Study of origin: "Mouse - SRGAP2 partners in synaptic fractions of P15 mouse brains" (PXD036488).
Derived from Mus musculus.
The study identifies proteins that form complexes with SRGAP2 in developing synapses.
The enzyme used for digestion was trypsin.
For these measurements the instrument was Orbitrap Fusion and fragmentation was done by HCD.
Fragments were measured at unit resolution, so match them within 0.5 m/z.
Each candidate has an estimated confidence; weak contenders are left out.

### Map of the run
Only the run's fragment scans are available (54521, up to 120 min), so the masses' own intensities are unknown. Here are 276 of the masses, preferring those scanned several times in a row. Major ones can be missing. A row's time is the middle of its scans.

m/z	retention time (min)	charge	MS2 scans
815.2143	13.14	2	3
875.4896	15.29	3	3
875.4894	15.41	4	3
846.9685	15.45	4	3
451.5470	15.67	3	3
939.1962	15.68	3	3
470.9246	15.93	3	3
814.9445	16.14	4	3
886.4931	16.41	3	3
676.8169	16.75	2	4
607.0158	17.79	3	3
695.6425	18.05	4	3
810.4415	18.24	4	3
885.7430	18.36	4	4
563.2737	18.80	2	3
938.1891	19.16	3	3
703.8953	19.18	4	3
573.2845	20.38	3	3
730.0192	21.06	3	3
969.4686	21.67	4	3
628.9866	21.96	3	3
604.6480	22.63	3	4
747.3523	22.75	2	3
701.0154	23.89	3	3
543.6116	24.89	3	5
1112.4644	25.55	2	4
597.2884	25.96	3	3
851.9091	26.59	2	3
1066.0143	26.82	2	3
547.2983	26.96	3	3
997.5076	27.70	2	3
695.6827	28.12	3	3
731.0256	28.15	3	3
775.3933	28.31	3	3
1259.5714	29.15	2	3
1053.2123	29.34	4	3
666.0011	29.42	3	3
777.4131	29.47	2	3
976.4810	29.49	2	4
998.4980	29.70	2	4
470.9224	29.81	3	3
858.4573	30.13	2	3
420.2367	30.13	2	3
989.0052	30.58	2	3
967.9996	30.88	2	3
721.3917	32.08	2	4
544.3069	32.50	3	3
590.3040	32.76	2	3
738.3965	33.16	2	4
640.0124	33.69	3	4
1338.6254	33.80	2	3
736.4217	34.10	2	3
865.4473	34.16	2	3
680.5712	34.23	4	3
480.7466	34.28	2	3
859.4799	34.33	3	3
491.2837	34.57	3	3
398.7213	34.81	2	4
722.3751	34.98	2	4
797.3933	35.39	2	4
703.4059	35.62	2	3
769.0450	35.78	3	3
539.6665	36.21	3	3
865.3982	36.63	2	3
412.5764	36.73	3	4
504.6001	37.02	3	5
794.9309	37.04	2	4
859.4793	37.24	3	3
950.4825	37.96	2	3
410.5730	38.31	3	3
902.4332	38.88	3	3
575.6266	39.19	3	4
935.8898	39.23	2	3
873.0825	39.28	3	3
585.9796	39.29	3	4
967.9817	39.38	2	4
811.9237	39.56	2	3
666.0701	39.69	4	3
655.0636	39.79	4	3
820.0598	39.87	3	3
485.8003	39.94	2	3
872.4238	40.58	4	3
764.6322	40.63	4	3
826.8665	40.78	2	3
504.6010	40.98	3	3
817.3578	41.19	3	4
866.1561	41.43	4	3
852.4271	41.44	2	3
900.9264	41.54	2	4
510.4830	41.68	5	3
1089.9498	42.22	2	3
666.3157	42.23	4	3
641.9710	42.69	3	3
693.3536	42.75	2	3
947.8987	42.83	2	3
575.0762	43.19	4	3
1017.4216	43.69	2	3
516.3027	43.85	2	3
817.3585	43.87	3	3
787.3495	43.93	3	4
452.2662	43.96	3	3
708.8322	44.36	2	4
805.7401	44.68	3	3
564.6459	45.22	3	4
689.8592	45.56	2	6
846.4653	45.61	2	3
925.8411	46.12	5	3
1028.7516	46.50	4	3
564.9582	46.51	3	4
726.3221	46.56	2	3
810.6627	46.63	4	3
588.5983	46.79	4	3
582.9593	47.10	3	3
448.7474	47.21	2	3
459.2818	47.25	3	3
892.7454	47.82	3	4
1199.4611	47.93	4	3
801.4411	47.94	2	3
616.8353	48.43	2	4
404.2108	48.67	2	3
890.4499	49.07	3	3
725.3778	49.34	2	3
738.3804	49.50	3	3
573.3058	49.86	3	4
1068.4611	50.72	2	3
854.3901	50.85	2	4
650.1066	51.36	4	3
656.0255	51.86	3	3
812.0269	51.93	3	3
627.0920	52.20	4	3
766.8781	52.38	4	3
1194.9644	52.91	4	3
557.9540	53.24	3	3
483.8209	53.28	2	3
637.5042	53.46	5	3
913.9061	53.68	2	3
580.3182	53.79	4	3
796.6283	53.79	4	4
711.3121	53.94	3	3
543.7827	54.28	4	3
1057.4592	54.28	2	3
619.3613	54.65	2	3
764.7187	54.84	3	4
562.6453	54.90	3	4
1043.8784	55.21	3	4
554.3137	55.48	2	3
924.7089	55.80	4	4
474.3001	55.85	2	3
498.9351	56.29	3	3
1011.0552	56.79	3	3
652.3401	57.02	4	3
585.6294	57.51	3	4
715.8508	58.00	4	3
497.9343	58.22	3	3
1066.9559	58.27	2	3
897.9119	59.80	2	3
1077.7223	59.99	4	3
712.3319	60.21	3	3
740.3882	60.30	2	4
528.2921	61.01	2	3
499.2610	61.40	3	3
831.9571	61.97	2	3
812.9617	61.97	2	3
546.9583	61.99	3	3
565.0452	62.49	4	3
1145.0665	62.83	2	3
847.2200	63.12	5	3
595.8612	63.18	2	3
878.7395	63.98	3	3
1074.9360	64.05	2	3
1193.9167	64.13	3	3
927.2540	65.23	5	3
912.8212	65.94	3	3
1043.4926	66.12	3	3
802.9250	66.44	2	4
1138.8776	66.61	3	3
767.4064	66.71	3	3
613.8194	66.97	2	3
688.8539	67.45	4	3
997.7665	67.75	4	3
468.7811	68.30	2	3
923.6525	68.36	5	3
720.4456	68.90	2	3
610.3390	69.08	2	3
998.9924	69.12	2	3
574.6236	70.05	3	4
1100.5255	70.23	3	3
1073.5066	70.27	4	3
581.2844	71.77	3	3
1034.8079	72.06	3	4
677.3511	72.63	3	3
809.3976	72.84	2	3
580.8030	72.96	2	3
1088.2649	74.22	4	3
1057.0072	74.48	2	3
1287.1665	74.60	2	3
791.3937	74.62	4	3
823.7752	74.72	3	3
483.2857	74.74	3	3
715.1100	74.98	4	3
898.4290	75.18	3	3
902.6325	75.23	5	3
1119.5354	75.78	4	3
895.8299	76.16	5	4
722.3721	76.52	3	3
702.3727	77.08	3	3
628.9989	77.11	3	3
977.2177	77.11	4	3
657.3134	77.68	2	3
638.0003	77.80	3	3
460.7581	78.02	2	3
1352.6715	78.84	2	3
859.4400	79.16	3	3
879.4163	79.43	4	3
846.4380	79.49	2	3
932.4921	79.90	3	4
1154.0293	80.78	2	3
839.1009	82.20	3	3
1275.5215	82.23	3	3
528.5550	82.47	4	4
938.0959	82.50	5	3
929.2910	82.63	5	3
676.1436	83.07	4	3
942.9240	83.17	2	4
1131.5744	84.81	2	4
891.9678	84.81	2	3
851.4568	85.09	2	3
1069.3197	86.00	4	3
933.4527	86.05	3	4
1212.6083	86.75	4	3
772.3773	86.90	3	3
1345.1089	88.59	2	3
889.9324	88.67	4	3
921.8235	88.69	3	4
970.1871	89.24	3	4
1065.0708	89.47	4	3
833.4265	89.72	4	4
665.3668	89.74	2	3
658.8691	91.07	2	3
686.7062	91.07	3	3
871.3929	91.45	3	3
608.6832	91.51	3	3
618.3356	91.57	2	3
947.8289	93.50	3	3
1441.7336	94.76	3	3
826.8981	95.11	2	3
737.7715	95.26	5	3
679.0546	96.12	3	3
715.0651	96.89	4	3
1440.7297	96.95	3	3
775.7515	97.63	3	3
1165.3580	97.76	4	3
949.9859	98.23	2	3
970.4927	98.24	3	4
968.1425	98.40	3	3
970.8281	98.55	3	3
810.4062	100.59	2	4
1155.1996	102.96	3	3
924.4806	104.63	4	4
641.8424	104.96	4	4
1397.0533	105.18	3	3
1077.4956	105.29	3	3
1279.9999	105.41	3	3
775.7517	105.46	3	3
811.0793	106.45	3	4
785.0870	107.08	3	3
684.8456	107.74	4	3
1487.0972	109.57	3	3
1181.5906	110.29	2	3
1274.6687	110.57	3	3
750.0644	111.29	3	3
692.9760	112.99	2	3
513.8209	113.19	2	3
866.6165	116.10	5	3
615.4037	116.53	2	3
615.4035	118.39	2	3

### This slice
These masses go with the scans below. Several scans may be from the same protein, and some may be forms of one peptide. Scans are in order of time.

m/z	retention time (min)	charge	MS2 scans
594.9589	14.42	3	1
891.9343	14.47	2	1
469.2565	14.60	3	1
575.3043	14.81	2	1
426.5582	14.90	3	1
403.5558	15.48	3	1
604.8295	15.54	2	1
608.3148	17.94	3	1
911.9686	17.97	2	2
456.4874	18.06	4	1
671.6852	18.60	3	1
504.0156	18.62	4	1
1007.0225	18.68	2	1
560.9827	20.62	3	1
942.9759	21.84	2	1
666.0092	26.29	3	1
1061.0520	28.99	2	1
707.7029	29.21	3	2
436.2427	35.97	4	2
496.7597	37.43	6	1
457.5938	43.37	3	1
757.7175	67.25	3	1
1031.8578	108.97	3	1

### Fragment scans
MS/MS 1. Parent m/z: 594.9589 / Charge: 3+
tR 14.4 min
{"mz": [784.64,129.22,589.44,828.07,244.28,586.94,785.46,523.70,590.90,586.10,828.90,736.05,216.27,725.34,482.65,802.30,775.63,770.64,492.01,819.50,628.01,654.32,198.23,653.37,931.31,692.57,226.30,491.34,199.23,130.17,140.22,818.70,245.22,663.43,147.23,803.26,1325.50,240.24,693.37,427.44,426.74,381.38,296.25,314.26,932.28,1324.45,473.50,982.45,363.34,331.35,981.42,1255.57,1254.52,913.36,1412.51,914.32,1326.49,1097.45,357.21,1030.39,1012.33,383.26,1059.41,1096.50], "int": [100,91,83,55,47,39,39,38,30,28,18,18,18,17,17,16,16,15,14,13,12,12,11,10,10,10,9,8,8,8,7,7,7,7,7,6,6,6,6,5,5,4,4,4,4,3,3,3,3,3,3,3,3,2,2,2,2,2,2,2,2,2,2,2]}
Fragment annotation: 784.64 is y15 2+; 129.22 is y1-H2O; 828.07 is y16 2+; 244.28 is y2; 523.70 is y15 3+; 586.10 is b6; 736.05 is y14 2+; 216.27 is b2; 802.30 is b8; 775.63 is y15-H2O 2+; 770.64 is b15 2+; 628.01 is y12 2+; 198.23 is b2-H2O; 653.37 is y6; 931.31 is b9; 692.57 is y13 2+; 226.30 is y2-H2O; 491.34 is y9 2+; 147.23 is y1; 803.26 is b8 13C; 426.74 is y8 2+; 381.38 is y3; 296.25 is b3-NH3; 932.28 is b9 13C; 981.42 is y9; 1254.52 is y12; 913.36 is b9-H2O; 1059.41 is b10; 1096.50 is y10
Putative peptide: KSPSEGTDEKANGTHPK [firm, 99%]
Protein: PH and SEC7 domain-containing protein 3 (Psd3, Q2PFD7)

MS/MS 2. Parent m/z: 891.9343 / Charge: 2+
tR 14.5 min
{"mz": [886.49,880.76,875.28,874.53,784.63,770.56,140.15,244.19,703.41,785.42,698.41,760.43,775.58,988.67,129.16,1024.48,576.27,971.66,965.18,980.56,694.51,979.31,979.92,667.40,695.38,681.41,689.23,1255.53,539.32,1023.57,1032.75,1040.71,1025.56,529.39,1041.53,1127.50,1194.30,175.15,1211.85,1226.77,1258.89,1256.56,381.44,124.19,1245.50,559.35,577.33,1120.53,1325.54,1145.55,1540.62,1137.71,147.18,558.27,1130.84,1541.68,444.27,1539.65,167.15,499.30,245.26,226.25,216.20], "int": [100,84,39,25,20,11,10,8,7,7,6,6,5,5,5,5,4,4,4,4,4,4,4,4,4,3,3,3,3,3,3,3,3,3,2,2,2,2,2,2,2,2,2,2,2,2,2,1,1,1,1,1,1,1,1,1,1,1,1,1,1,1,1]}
The same neutral mass as scan 1, at another charge and at about the same time. Recurring here: that scan's b15 2+, y1, y2 and y15 2+.
Fragment annotation: 784.63 is y15 2+; 770.56 is b15 2+; 244.19 is y2; 129.16 is y1-H2O; 539.32 is y5; 529.39 is b5; 147.18 is y1
Putative peptide: KSPSEGTDEKANGTHPK [good, 90%]
Protein: PH and SEC7 domain-containing protein 3 (Psd3, Q2PFD7)

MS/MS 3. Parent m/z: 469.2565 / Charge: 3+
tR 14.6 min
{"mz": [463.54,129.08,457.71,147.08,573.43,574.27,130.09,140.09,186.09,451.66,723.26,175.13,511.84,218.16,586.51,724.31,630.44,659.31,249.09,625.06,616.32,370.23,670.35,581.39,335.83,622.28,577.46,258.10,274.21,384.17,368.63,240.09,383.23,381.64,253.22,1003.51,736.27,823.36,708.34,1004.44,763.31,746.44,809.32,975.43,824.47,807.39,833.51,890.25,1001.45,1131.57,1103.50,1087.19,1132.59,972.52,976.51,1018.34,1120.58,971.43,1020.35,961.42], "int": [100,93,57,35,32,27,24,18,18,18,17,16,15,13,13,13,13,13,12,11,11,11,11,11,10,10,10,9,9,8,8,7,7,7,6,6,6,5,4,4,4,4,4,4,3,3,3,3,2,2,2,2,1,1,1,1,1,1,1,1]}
Fragment annotation: 463.54 is p-H2O 3+; 129.08 is y1-H2O; 147.08 is y1; 573.43 is y5; 630.44 is b11 2+; 670.35 is y6; 335.83 is y6 2+; 577.46 is y10 2+; 258.10 is y2-NH3 or y7 3+; 368.63 is b6 2+; 253.22 is b2; 1003.51 is b9; 736.27 is b6; 1004.44 is b9 13C; 833.51 is b7; 890.25 is b8; 1131.57 is b10; 1132.59 is b10 13C
Putative peptide: DHRPETPGIKQK [firm, 99%]
Protein: PH and SEC7 domain-containing protein 3 (Psd3, Q2PFD7)

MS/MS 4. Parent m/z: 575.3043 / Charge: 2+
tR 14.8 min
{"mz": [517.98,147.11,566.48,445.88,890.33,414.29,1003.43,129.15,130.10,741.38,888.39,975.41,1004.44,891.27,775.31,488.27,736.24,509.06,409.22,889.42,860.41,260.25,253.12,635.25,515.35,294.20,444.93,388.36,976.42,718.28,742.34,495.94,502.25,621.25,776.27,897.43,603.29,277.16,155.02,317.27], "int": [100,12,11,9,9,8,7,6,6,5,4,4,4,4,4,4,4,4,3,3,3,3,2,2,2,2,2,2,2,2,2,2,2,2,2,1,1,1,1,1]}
Against scan 3, the neutral mass is about 256.15 Da lighter. The peaks in common include scan 3's b2, b6, b8, b9 and y1. Shifted by that mass: that scan's y5 to 317.27 (y3 here), y6 to 414.29 (y4 here).
Fragment annotation: 517.98 is y9 2+; 147.11 is y1; 566.48 is p-H2O 2+; 445.88 is b8 2+; 890.33 is b8; 414.29 is y4; 1003.43 is b9; 129.15 is y1-H2O; 741.38 is y7; 975.41 is a9; 1004.44 is b9 13C; 891.27 is b8 13C; 488.27 is b4-H2O; 736.24 is b6; 409.22 is b3; 260.25 is y2; 253.12 is b2; 635.25 is b5; 515.35 is y5; 718.28 is b6-H2O; 742.34 is y7 13C; 317.27 is y3
Putative peptide: DHRPETPGIK [firm, 99%]
Protein: PH and SEC7 domain-containing protein 3 (Psd3, Q2PFD7)

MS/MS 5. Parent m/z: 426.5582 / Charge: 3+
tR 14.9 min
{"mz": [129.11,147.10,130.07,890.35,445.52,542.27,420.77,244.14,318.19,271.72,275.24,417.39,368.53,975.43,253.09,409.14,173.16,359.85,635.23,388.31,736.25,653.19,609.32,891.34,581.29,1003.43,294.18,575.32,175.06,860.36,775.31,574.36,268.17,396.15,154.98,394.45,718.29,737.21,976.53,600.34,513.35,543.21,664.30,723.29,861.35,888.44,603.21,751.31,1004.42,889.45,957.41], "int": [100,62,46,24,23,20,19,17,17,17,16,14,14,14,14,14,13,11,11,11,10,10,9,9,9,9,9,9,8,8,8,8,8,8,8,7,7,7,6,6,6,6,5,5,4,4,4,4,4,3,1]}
Compared with scan 4, this peptide measures about 128.06 Da heavier. Shared peaks include scan 4's b2, b3, b5, b6, b8 and b9. Moved by the same mass: that scan's y1 to 275.24 (y2 here), y2 to 388.31 (y3 here), y4 to 542.27 (y5 here).
Fragment annotation: 129.11 is y1-H2O; 147.10 is y1; 890.35 is b8; 542.27 is y5; 420.77 is p-H2O 3+; 318.19 is b5 2+; 271.72 is y5 2+; 275.24 is y2; 417.39 is b7 2+; 368.53 is b6 2+; 253.09 is b2; 409.14 is b3; 359.85 is b6-H2O 2+; 635.23 is b5; 388.31 is y3; 736.25 is b6; 891.34 is b8 13C; 1003.43 is b9; 718.29 is b6-H2O; 513.35 is y9 2+; 543.21 is y5 13C; 1004.42 is b9 13C
Putative peptide: DHRPETPGIKQ [firm, 99%]
Protein: PH and SEC7 domain-containing protein 3 (Psd3, Q2PFD7)

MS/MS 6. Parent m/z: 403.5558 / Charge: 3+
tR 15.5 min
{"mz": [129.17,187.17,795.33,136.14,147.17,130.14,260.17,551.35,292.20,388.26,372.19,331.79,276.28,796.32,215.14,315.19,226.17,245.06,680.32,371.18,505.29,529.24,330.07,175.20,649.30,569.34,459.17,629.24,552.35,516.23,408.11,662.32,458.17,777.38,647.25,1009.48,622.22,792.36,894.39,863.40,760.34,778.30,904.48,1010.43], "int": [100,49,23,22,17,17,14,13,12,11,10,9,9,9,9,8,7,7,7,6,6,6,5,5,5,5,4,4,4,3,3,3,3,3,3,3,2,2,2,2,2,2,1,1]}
Fragment annotation: 129.17 is y1-H2O; 795.33 is y6; 136.14 is immonium Y; 147.17 is y1; 260.17 is y2; 551.35 is y4; 388.26 is y3; 276.28 is y4 2+; 796.32 is y6 13C; 315.19 is b3; 680.32 is y5; 371.18 is y3-NH3; 505.29 is y8 2+; 529.24 is b5; 569.34 is y9 2+; 552.35 is y4 13C; 662.32 is y5-H2O; 777.38 is y6-H2O; 1009.48 is y8; 894.39 is y7; 778.30 is y6-H2O 13C; 1010.43 is y8 13C
Putative peptide: AKDVDEYKLK [firm, 99%]
Protein: PH and SEC7 domain-containing protein 3 (Psd3, Q2PFD7)

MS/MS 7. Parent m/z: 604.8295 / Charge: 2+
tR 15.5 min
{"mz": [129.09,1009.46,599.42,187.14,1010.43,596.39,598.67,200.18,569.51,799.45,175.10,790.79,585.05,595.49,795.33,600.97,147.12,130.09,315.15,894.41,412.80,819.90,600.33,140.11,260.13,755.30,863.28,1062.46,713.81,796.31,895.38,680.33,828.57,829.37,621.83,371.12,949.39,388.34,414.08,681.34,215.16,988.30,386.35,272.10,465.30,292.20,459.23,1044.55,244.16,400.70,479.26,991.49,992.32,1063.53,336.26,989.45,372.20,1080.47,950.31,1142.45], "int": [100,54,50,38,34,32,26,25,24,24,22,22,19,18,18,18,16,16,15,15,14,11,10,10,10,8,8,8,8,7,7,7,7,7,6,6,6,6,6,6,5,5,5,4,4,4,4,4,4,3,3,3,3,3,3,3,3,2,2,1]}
Same neutral mass as scan 6, in a different charge state and at about the same time. The peaks in common include scan 6's y1, y2, y3, y5, y6, y7, y8 and y9 2+.
Fragment annotation: 129.09 is y1-H2O; 1009.46 is y8; 1010.43 is y8 13C; 200.18 is b2; 569.51 is y9 2+; 795.33 is y6; 147.12 is y1; 315.15 is b3; 894.41 is y7; 260.13 is y2; 1062.46 is b9; 796.31 is y6 13C; 895.38 is y7 13C; 680.33 is y5; 371.12 is y3-NH3; 949.39 is b8; 388.34 is y3; 414.08 is b4; 1044.55 is b9-H2O; 991.49 is y8-H2O; 1063.53 is b9 13C; 950.31 is b8 13C
Putative peptide: AKDVDEYKLK [firm, 99%]
Protein: PH and SEC7 domain-containing protein 3 (Psd3, Q2PFD7)

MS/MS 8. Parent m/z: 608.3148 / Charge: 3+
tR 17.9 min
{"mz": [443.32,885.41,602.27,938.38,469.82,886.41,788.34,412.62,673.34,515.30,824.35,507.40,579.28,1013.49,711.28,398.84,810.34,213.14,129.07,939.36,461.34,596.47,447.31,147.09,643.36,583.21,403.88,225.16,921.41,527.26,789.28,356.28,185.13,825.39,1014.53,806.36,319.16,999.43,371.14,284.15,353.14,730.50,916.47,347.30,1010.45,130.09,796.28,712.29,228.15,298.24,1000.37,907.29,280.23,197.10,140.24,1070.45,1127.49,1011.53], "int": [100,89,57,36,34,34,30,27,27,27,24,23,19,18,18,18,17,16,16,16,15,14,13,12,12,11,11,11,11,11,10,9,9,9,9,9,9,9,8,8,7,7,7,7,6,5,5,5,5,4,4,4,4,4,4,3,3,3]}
Fragment annotation: 443.32 is y9 2+; 885.41 is y9; 602.27 is y6; 938.38 is b9; 469.82 is b9 2+; 886.41 is y9 13C; 788.34 is y8; 412.62 is b8 2+; 673.34 is y7; 515.30 is y5; 824.35 is b8; 711.28 is b7; 129.07 is y1-H2O; 939.36 is b9 13C; 147.09 is y1; 921.41 is b9-NH3; 527.26 is b5; 789.28 is y8 13C; 356.28 is b7 2+; 825.39 is b8 13C; 806.36 is b8-H2O; 319.16 is y3; 999.43 is y10; 353.14 is b3; 712.29 is b7 13C; 1000.37 is y10 13C
Putative peptide: KSHSSPSLNPDASPVTAK [firm, 99%]
Protein: PH and SEC7 domain-containing protein 3 (Psd3, Q2PFD7)

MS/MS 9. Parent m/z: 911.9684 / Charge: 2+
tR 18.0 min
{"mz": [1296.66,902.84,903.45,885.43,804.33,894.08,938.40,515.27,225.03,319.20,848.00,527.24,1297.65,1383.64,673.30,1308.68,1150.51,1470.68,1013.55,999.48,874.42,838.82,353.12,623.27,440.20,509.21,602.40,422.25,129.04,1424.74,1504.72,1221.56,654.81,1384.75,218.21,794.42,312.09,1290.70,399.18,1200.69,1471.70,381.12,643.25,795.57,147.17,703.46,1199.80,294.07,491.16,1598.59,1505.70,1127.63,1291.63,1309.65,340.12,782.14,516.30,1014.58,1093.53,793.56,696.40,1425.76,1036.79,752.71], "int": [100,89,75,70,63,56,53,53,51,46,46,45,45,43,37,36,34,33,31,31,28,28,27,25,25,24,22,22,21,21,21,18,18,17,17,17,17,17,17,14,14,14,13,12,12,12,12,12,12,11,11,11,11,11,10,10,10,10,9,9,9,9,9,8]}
The same neutral mass as scan 8, at another charge and at about the same time. Recurring here: scan 8's b9, y1, y3, y5, y6, y7, y9 and y10.
Fragment annotation: 1296.66 is y13; 902.84 is p-H2O 2+; 885.43 is y9; 804.33 is y16 2+; 938.40 is b9; 515.27 is y5; 319.20 is y3; 848.00 is y17 2+; 527.24 is b5; 1297.65 is y13 13C; 1383.64 is y14; 673.30 is y7; 1308.68 is b13; 1150.51 is b11; 1470.68 is y15; 999.48 is y10; 353.12 is b3; 440.20 is b4; 509.21 is b5-H2O; 602.40 is y6; 422.25 is b4-H2O; 129.04 is y1-H2O; 1504.72 is b15; 1221.56 is b12; 654.81 is b13 2+; 1384.75 is y14 13C; 218.21 is y2; 1471.70 is y15 13C; 147.17 is y1; 703.46 is b14 2+; 1505.70 is b15 13C; 1309.65 is b13 13C; 516.30 is y5 13C
Putative peptide: KSHSSPSLNPDASPVTAK [firm, 99%]
Protein: PH and SEC7 domain-containing protein 3 (Psd3, Q2PFD7)

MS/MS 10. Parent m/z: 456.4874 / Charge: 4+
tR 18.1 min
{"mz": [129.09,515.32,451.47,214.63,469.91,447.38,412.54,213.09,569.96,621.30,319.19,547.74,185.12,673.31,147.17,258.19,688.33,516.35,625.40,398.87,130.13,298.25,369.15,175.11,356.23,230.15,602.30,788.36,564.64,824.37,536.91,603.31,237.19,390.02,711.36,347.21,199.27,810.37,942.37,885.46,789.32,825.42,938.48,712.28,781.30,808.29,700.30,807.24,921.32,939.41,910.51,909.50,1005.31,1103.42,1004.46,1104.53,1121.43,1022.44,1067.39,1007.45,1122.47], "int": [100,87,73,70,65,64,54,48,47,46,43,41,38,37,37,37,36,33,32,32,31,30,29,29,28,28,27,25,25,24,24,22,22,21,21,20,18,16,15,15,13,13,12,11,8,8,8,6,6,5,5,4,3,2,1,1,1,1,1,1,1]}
The same neutral mass as scan 9, at another charge and at about the same time. The peaks in common include that scan's b9, y1, y3, y5, y6, y7 and y9.
Fragment annotation: 129.09 is y1-H2O; 515.32 is y5; 469.91 is b9 2+; 319.19 is y3; 673.31 is y7; 147.17 is y1; 258.19 is y5 2+; 516.35 is y5 13C; 356.23 is b7 2+; 602.30 is y6; 788.36 is y8; 824.37 is b8; 536.91 is y16 3+; 711.36 is b7; 885.46 is y9; 789.32 is y8 13C; 825.42 is b8 13C; 938.48 is b9; 712.28 is b7 13C; 807.24 is b8-NH3; 921.32 is b9-NH3; 939.41 is b9 13C; 910.51 is a9
Putative peptide: KSHSSPSLNPDASPVTAK [firm, 99%]
Protein: PH and SEC7 domain-containing protein 3 (Psd3, Q2PFD7)

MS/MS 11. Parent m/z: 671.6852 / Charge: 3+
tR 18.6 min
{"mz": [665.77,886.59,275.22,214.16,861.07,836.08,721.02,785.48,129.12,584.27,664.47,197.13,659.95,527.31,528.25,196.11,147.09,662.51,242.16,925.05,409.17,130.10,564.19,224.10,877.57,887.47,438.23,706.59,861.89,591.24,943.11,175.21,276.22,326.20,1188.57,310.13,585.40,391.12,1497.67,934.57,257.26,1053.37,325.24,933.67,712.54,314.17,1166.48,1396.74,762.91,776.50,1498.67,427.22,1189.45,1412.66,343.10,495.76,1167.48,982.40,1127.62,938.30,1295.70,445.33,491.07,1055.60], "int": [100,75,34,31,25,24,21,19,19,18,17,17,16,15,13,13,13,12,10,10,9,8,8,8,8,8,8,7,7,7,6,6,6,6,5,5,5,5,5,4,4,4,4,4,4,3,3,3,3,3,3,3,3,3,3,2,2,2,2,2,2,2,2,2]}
Fragment annotation: 665.77 is p-H2O 3+; 886.59 is y15 2+; 275.22 is y2; 214.16 is a2; 861.07 is b15-H2O 2+; 836.08 is y14 2+; 721.02 is y12 2+; 785.48 is y13 2+; 129.12 is y1-H2O; 584.27 is y5; 664.47 is y11 2+; 196.11 is y3 2+; 147.09 is y1; 242.16 is b2; 925.05 is b16-H2O 2+; 564.19 is y9 2+; 224.10 is b2-H2O; 877.57 is y15-H2O 2+; 943.11 is y16 2+; 326.20 is b3-NH3; 585.40 is y5 13C; 257.26 is y2-H2O; 325.24 is b3-H2O; 776.50 is y13-H2O 2+; 427.22 is b4-NH3; 1412.66 is b12-NH3; 343.10 is b3; 495.76 is y8 2+; 1127.62 is y9
Putative peptide: QITTELAEHRSYPPDKK [firm, 99%]
Protein: PH and SEC7 domain-containing protein 3 (Psd3, Q2PFD7)

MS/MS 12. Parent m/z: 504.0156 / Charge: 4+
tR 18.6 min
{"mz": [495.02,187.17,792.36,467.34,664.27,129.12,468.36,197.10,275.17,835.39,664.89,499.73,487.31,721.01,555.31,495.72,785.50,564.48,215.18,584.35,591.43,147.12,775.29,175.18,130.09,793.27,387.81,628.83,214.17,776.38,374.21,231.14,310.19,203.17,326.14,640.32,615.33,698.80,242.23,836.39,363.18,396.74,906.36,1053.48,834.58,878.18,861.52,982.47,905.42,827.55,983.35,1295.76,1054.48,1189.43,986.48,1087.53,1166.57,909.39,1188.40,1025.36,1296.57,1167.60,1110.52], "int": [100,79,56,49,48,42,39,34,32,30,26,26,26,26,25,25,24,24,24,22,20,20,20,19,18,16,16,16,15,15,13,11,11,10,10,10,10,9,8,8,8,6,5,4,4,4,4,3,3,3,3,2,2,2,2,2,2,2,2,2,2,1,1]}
Same neutral mass as scan 11, in a different charge state and at about the same time. The peaks in common include scan 11's y1, y2, y5, y8 2+, y9 2+, y11 2+, y12 2+ and y13 2+.
Fragment annotation: 664.27 is y11 2+; 129.12 is y1-H2O; 275.17 is y2; 499.73 is p-H2O 4+; 487.31 is y4; 721.01 is y12 2+; 555.31 is b5-H2O or y9-H2O 2+; 495.72 is y8 2+; 785.50 is y13 2+; 564.48 is y9 2+; 584.35 is y5; 591.43 is y15 3+; 147.12 is y1; 628.83 is y10 2+; 214.17 is a2; 374.21 is y6 2+; 326.14 is b3-NH3; 242.23 is b2; 834.58 is y7
Putative peptide: QITTELAEHRSYPPDKK [firm, 99%]
Protein: PH and SEC7 domain-containing protein 3 (Psd3, Q2PFD7)

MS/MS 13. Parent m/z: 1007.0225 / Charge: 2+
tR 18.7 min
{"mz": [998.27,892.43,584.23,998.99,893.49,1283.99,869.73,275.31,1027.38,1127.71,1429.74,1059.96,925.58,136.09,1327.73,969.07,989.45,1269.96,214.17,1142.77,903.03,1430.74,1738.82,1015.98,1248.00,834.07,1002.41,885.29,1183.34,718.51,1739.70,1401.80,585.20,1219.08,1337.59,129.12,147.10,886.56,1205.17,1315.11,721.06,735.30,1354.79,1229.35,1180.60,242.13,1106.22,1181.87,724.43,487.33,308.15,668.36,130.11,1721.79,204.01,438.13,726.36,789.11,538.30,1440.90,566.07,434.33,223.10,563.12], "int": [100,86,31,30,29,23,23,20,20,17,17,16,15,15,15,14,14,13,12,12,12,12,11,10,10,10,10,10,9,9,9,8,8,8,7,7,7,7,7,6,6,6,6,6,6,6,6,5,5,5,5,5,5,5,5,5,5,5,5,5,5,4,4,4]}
Same neutral mass as scan 12, at another charge and at about the same time. Recurring here: scan 12's b2, y1, y2, y4, y5 and y12 2+.
Fragment annotation: 998.27 is p-H2O 2+; 584.23 is y5; 998.99 is p-NH3 2+; 275.31 is y2; 1127.71 is y9; 1429.74 is b12; 136.09 is immonium Y; 1327.73 is y11; 214.17 is a2; 1430.74 is b12 13C; 1738.82 is b15; 1739.70 is b15 13C; 1401.80 is a12; 585.20 is y5 13C; 129.12 is y1-H2O; 147.10 is y1; 721.06 is y12 2+; 242.13 is b2; 487.33 is y4; 668.36 is b6-H2O; 1721.79 is b15-NH3; 1440.90 is y12
Putative peptide: QITTELAEHRSYPPDKK [firm, 99%]
Protein: PH and SEC7 domain-containing protein 3 (Psd3, Q2PFD7)

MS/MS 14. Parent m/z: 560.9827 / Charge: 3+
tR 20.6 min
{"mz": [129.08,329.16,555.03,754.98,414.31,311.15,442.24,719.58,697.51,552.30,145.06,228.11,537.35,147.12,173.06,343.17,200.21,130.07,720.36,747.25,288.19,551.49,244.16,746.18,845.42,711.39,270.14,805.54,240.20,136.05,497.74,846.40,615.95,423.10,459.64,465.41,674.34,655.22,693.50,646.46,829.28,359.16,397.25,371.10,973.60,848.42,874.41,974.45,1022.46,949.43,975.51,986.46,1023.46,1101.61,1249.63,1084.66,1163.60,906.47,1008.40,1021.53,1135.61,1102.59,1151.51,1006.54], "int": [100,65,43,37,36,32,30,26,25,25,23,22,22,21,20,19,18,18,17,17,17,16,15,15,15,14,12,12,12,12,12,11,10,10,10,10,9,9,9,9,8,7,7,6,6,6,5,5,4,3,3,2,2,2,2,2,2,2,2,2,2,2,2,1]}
Fragment annotation: 129.08 is y1-H2O; 555.03 is p-H2O 3+; 754.98 is y12 2+; 697.51 is y11 2+; 552.30 is a5; 145.06 is a2; 537.35 is y13 3+; 147.12 is y1; 173.06 is b2; 288.19 is b3; 551.49 is y9 2+; 845.42 is y7; 711.39 is b12 2+; 270.14 is b3-H2O; 805.54 is y13 2+; 136.05 is immonium Y; 615.95 is y10 2+; 423.10 is y7 2+ or a4; 465.41 is y11 3+; 973.60 is y8; 1101.61 is y9; 1084.66 is y9-NH3; 1102.59 is y9 13C
Putative peptide: ATDYEKKPNVFKLK [firm, 99%]
Protein: PH and SEC7 domain-containing protein 3 (Psd3, Q2PFD7)

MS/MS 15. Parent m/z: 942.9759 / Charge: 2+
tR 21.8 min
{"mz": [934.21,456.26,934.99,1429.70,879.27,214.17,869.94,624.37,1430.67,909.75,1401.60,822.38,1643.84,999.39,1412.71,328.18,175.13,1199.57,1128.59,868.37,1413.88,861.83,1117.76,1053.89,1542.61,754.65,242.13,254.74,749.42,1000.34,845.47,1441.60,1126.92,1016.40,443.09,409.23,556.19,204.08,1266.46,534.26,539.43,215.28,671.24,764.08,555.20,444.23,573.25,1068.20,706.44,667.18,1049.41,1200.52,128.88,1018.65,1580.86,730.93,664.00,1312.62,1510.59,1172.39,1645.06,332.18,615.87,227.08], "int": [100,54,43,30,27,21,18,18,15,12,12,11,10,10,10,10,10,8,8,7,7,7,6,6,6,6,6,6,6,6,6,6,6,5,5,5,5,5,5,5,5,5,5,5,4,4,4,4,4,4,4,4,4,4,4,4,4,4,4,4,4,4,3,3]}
Relative to scan 13, the neutral mass is about 128.09 Da lighter. The peaks in common include that scan's b2 and b12. Moved by the same mass: that scan's y5 to 456.26 (y4 here), y9 to 999.39 (y8 here), y11 to 1199.57 (y10 here), y12 to 1312.62 (y11 here).
Fragment annotation: 934.21 is p-H2O 2+; 456.26 is y4; 1429.70 is b12; 879.27 is y15 2+; 214.17 is a2; 869.94 is b15 2+ or y15-H2O 2+; 1430.67 is b12 13C; 822.38 is y14 2+; 1643.84 is y14; 999.39 is y8; 1412.71 is b12-NH3; 1199.57 is y10; 1128.59 is y9; 868.37 is b8-H2O; 1413.88 is b12-NH3 13C; 1542.61 is y13; 242.13 is b2; 1000.34 is y8 13C; 845.47 is y7-NH3; 1441.60 is y12; 556.19 is b5-NH3; 555.20 is b5-H2O; 444.23 is b4; 573.25 is b5; 706.44 is y6; 1200.52 is y10 13C; 1312.62 is y11
Putative peptide: QITTELAEHRSYPPDK [firm, 99%]
Protein: PH and SEC7 domain-containing protein 3 (Psd3, Q2PFD7)

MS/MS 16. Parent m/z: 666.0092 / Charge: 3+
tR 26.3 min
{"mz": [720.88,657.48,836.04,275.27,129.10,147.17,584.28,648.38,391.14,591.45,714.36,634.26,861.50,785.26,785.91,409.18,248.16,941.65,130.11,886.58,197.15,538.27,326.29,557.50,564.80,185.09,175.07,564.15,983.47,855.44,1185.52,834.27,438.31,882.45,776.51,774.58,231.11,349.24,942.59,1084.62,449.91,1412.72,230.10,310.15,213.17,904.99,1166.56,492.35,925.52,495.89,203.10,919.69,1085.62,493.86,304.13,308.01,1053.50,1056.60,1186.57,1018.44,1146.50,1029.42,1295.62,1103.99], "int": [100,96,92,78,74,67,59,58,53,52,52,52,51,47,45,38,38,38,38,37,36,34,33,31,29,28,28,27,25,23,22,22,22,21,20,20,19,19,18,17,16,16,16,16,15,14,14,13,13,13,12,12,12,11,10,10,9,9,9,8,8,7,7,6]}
Compared with scan 13, this peptide measures about 17.02 Da lighter. The peaks in common include scan 13's y1, y2, y5 and y12 2+. Shifted by that mass: scan 13's b12 to 1412.72.
Fragment annotation: 720.88 is y12 2+; 836.04 is y14 2+; 275.27 is y2; 129.10 is y1-H2O; 147.17 is y1; 584.28 is y5; 591.45 is y15 3+; 861.50 is b15 2+; 785.26 is y13 2+; 409.18 is b4-H2O; 886.58 is y15 2+; 197.15 is a2; 538.27 is b5-H2O; 326.29 is b3; 564.80 is y9 2+; 834.27 is y7; 776.51 is y13-H2O 2+; 1412.72 is b12; 925.52 is b16 2+; 495.89 is y8 2+
Putative peptide: [Gln->pyro-Glu]-QITTELAEHRSYPPDKK [firm, 99%]
Protein: PH and SEC7 domain-containing protein 3 (Psd3, Q2PFD7)

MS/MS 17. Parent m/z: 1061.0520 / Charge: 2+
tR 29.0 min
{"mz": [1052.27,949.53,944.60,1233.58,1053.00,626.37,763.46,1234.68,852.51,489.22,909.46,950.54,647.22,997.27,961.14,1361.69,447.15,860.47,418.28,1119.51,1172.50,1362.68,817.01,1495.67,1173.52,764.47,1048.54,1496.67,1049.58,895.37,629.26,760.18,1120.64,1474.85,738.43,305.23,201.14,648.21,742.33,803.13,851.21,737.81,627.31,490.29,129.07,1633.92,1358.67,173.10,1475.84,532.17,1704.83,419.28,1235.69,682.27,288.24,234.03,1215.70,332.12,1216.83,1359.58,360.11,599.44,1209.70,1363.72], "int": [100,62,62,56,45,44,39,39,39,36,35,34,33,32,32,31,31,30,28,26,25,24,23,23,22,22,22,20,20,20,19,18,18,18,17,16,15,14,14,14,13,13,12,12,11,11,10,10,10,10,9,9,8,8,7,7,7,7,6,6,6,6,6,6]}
Fragment annotation: 1052.27 is p-H2O 2+; 949.53 is y9; 944.60 is b18 2+; 1233.58 is y12; 1053.00 is p-NH3 2+; 626.37 is y6; 763.46 is y7; 1234.68 is y12 13C; 852.51 is b16 2+; 489.22 is y5; 950.54 is y9 13C; 647.22 is b6; 961.14 is y18 2+; 1361.69 is y13; 418.28 is y4; 1119.51 is y11; 1172.50 is b11; 1362.68 is y13 13C; 817.01 is b15 2+; 1495.67 is b14; 1173.52 is b11 13C; 764.47 is y7 13C; 1048.54 is y10; 1496.67 is b14 13C; 629.26 is b6-H2O; 760.18 is b7; 1120.64 is y11 13C; 1474.85 is y14; 305.23 is y3; 201.14 is b2; 648.21 is b6 13C; 742.33 is b7-H2O; 737.81 is y14 2+; 627.31 is y6 13C; 490.29 is y5 13C; 129.07 is y1-H2O; 1358.67 is b13; 173.10 is a2; 1475.84 is y14 13C; 532.17 is b5; 419.28 is y4 13C; 234.03 is y2; 1215.70 is y12-H2O; 1216.83 is y12-H2O 13C; 1359.58 is b13 13C
Putative peptide: SLSDEDLKNAVSVHHALASK [firm, 99%]
Protein: PH and SEC7 domain-containing protein 3 (Psd3, Q2PFD7)

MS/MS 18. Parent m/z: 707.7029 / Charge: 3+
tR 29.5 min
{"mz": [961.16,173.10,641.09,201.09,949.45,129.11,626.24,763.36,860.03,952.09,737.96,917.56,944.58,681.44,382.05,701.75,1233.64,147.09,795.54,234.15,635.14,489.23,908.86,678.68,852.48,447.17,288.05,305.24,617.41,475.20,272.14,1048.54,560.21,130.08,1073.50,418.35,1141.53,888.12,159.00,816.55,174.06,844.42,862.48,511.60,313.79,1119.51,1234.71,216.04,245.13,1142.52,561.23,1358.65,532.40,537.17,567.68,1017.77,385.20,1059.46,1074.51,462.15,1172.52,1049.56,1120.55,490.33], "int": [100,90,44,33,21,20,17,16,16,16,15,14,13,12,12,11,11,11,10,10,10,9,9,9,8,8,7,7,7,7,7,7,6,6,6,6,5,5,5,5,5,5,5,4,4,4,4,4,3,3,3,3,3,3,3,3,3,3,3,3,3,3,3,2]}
The same neutral mass as scan 17, at another charge and at about the same time. Shared peaks include scan 17's y6, y7, y9, y10, y11, y12, y14 2+ and y18 2+.
Fragment annotation: 961.16 is y18 2+; 173.10 is a2; 641.09 is y18 3+; 201.09 is b2; 949.45 is y9; 129.11 is y1-H2O; 626.24 is y6; 763.36 is y7; 860.03 is y16 2+; 952.09 is y18-H2O 2+; 737.96 is y14 2+; 917.56 is y17 2+; 944.58 is b18 2+; 681.44 is y13 2+; 382.05 is y7 2+; 701.75 is p-H2O 3+; 1233.64 is y12; 147.09 is y1; 795.54 is y15 2+; 234.15 is y2; 489.23 is y5; 678.68 is y19 3+; 852.48 is b16 2+; 305.24 is y3; 617.41 is y12 2+; 475.20 is y9 2+; 1048.54 is y10; 560.21 is y11 2+; 1073.50 is b10; 418.35 is y4; 844.42 is y8-H2O; 862.48 is y8; 313.79 is y6 2+; 1119.51 is y11; 1234.71 is y12 13C; 216.04 is y2-H2O; 245.13 is y5 2+; 1358.65 is b13; 537.17 is b10 2+; 1017.77 is y19 2+; 385.20 is b4-H2O; 1074.51 is b10 13C; 1172.52 is b11; 1049.56 is y10 13C; 1120.55 is y11 13C; 490.33 is y5 13C
Putative peptide: SLSDEDLKNAVSVHHALASK [firm, 99%]
Protein: PH and SEC7 domain-containing protein 3 (Psd3, Q2PFD7)

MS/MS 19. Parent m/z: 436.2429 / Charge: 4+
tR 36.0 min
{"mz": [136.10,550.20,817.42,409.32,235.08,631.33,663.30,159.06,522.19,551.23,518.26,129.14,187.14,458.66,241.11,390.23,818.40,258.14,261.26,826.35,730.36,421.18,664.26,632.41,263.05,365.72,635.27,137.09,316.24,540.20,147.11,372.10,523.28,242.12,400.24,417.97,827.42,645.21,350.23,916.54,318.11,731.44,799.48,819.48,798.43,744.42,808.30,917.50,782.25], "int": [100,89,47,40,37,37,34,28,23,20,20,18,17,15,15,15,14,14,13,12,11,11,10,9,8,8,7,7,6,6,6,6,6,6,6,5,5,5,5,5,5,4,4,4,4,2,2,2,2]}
Fragment annotation: 136.10 is immonium Y; 550.20 is b4; 817.42 is y8; 409.32 is y8 2+; 631.33 is y6; 663.30 is b5; 522.19 is a4; 551.23 is b4 13C; 518.26 is y5; 129.14 is y1-H2O; 458.66 is y9 2+; 241.11 is b2-NH3; 390.23 is y4; 818.40 is y8 13C; 258.14 is b2; 261.26 is y3; 826.35 is b6; 730.36 is y7; 421.18 is b3; 664.26 is b5 13C; 632.41 is y6 13C; 365.72 is y7 2+; 635.27 is a5; 316.24 is y6 2+; 540.20 is y10 2+; 147.11 is y1; 372.10 is y4-H2O; 400.24 is y8-H2O 2+; 827.42 is b6 13C; 645.21 is b5-H2O; 916.54 is y9; 731.44 is y7 13C; 799.48 is y8-H2O; 917.50 is y9 13C
Putative peptide: TRYEIYVSVLKEGGK [firm, 99%]
Protein: PH and SEC7 domain-containing protein 3 (Psd3, Q2PFD7)

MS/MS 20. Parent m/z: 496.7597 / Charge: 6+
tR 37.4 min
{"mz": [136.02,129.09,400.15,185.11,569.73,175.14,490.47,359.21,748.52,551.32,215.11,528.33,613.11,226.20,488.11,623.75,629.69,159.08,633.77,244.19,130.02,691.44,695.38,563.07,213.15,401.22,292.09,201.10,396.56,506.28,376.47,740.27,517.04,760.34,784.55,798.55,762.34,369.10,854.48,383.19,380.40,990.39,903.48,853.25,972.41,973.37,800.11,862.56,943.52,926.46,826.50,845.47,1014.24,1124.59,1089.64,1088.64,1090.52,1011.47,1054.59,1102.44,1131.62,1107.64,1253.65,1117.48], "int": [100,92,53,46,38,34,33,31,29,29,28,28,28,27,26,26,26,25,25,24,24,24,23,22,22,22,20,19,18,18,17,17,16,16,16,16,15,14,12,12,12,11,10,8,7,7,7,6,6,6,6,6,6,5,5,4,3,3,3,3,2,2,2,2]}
Fragment annotation: 136.02 is immonium Y; 400.15 is y3; 185.11 is a2; 175.14 is y1; 528.33 is y4; 629.69 is y16 3+; 563.07 is y10 2+; 213.15 is b2; 506.28 is y9 2+; 798.55 is y14 2+; 383.19 is y3-NH3; 990.39 is b9; 903.48 is b8; 972.41 is b9-H2O; 926.46 is b16 2+; 1124.59 is y10; 1089.64 is b10; 1090.52 is b10 13C; 1011.47 is y9; 1107.64 is y10-NH3; 1253.65 is y11
Putative peptide: VLDKDANFSVYQVDKELSTASHKPQR [firm, 99%]
Protein: PH and SEC7 domain-containing protein 3 (Psd3, Q2PFD7)

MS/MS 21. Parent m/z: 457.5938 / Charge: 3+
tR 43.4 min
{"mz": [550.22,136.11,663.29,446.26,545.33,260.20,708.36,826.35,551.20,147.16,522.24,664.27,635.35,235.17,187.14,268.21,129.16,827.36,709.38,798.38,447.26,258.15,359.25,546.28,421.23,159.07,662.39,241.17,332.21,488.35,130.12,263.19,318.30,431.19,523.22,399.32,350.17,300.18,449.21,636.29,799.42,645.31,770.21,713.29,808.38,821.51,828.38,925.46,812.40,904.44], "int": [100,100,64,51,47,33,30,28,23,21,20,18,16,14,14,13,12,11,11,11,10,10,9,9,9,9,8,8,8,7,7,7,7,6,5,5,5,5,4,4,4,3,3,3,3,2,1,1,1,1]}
Relative to scan 19, the neutral mass is about 371.18 Da lighter. Shared peaks include scan 19's b2, b3, b4, b5, b6 and y1. Shifted by that mass: scan 19's y6 to 260.20 (y2 here), y7 to 359.25 (y3 here), y8 to 446.26 (y4 here), y9 to 545.33 (y5 here).
Fragment annotation: 550.22 is b4; 136.11 is immonium Y; 663.29 is b5; 446.26 is y4; 545.33 is y5; 260.20 is y2; 708.36 is y6; 826.35 is b6; 551.20 is b4 13C; 147.16 is y1; 522.24 is a4; 664.27 is b5 13C; 635.35 is y10 2+; 129.16 is y1-H2O; 827.36 is b6 13C; 709.38 is y6 13C; 447.26 is y4 13C; 258.15 is b2; 359.25 is y3; 546.28 is y5 13C; 421.23 is b3; 241.17 is b2-NH3; 332.21 is b5 2+; 645.31 is b5-H2O; 808.38 is b6-H2O; 821.51 is y7; 925.46 is b7
Putative peptide: TRYEIYVSVLK [firm, 99%]
Protein: PH and SEC7 domain-containing protein 3 (Psd3, Q2PFD7)

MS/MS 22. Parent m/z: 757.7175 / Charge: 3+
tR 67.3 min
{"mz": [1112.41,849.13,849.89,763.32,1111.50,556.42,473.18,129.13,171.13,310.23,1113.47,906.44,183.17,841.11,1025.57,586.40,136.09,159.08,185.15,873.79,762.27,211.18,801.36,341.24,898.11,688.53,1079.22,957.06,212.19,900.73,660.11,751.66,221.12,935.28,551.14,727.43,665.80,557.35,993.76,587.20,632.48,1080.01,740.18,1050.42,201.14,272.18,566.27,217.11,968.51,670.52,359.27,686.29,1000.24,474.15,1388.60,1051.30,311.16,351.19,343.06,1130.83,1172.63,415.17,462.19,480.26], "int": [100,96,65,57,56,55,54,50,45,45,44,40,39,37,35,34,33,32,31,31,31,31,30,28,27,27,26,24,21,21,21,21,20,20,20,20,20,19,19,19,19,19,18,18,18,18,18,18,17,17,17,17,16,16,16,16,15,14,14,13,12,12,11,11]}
Fragment annotation: 1112.41 is y10; 849.13 is y15 2+; 763.32 is y7; 129.13 is y1-H2O; 171.13 is b2; 310.23 is y2; 1113.47 is y10 13C; 906.44 is y16 2+; 136.09 is immonium Y; 801.36 is y14 2+ or b8-NH3; 341.24 is b4-H2O; 688.53 is b13-H2O 2+; 957.06 is y17 2+; 751.66 is p-H2O 3+; 551.14 is y5; 727.43 is y13 2+; 359.27 is b4; 462.19 is y4-H2O; 480.26 is y4
Putative peptide: IGSTTNPFLDIPHDPN[Deamidated]AAVYK [tentative, 55%]; alternatively IGSTTN[Deamidated]PFLDIPHDPNAAVYK [speculative, 30%]
Positional isomers that this scan does not fully resolve.
Protein: PH and SEC7 domain-containing protein 3 (Psd3, Q2PFD7)

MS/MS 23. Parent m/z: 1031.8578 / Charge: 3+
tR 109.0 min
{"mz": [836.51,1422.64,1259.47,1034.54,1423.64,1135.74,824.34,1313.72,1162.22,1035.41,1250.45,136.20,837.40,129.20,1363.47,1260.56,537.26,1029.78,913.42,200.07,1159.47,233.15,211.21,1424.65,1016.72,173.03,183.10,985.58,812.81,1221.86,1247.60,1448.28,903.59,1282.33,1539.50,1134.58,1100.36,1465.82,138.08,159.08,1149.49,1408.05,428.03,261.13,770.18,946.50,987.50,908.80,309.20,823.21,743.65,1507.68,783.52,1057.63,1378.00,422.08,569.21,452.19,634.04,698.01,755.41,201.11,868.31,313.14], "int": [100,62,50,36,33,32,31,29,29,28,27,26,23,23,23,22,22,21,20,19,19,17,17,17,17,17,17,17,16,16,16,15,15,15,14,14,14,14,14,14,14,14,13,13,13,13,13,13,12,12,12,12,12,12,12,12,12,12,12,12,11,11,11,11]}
Fragment annotation: 836.51 is y14 2+; 1422.64 is b11; 1259.47 is b10; 1034.54 is y8; 1423.64 is b11 13C; 1135.74 is b19 2+ or y9; 824.34 is y6; 1035.41 is y8 13C; 1250.45 is y10; 136.20 is immonium Y; 1363.47 is y11; 1260.56 is b10 13C; 913.42 is b15-H2O 2+; 233.15 is a2; 903.59 is b7; 261.13 is b2; 452.19 is b7 2+; 634.04 is b5
Putative peptide: FLDEERLLQDYPPNLDTPLPYLEFR [good, 90%]
Protein: SH3 and multiple ankyrin repeat domains protein 3 (Shank3, Q4ACU6)

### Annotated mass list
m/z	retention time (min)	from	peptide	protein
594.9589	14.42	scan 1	KSPSEGTDEKANGTHPK	Psd3
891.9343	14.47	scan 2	KSPSEGTDEKANGTHPK	Psd3
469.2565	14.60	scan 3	DHRPETPGIKQK	Psd3
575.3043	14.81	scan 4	DHRPETPGIK	Psd3
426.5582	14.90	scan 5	DHRPETPGIKQ	Psd3
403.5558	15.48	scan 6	AKDVDEYKLK	Psd3
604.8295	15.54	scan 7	AKDVDEYKLK	Psd3
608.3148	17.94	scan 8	KSHSSPSLNPDASPVTAK	Psd3
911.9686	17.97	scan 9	KSHSSPSLNPDASPVTAK	Psd3
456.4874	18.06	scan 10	KSHSSPSLNPDASPVTAK	Psd3
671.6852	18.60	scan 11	QITTELAEHRSYPPDKK	Psd3
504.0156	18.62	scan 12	QITTELAEHRSYPPDKK	Psd3
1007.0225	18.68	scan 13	QITTELAEHRSYPPDKK	Psd3
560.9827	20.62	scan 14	ATDYEKKPNVFKLK	Psd3
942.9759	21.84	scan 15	QITTELAEHRSYPPDK	Psd3
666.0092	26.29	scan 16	[Gln->pyro-Glu]-QITTELAEHRSYPPDKK	Psd3
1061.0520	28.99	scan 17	SLSDEDLKNAVSVHHALASK	Psd3
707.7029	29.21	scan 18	SLSDEDLKNAVSVHHALASK	Psd3
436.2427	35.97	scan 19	TRYEIYVSVLKEGGK	Psd3
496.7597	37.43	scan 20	VLDKDANFSVYQVDKELSTASHKPQR	Psd3
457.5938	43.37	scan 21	TRYEIYVSVLK	Psd3
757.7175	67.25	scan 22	IGSTTNPFLDIPHDPN[Deamidated]AAVYK (site uncertain)	Psd3
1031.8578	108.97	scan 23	FLDEERLLQDYPPNLDTPLPYLEFR	Shank3

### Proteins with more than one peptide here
- Scans 1, 2, 3, 4, 5, 6, 7, 8, 9, 10, 11, 12, 13, 14, 15, 16, 17, 18, 19, 20, 21 and 22: 14 peptides of PH and SEC7 domain-containing protein 3 (Psd3, Q2PFD7). These scans cover residues 151-176, 736-752, 757-777, 825-858, 931-947, 950-959, 968-982, 997-1014 and 1024-1035 of its 1037 residues.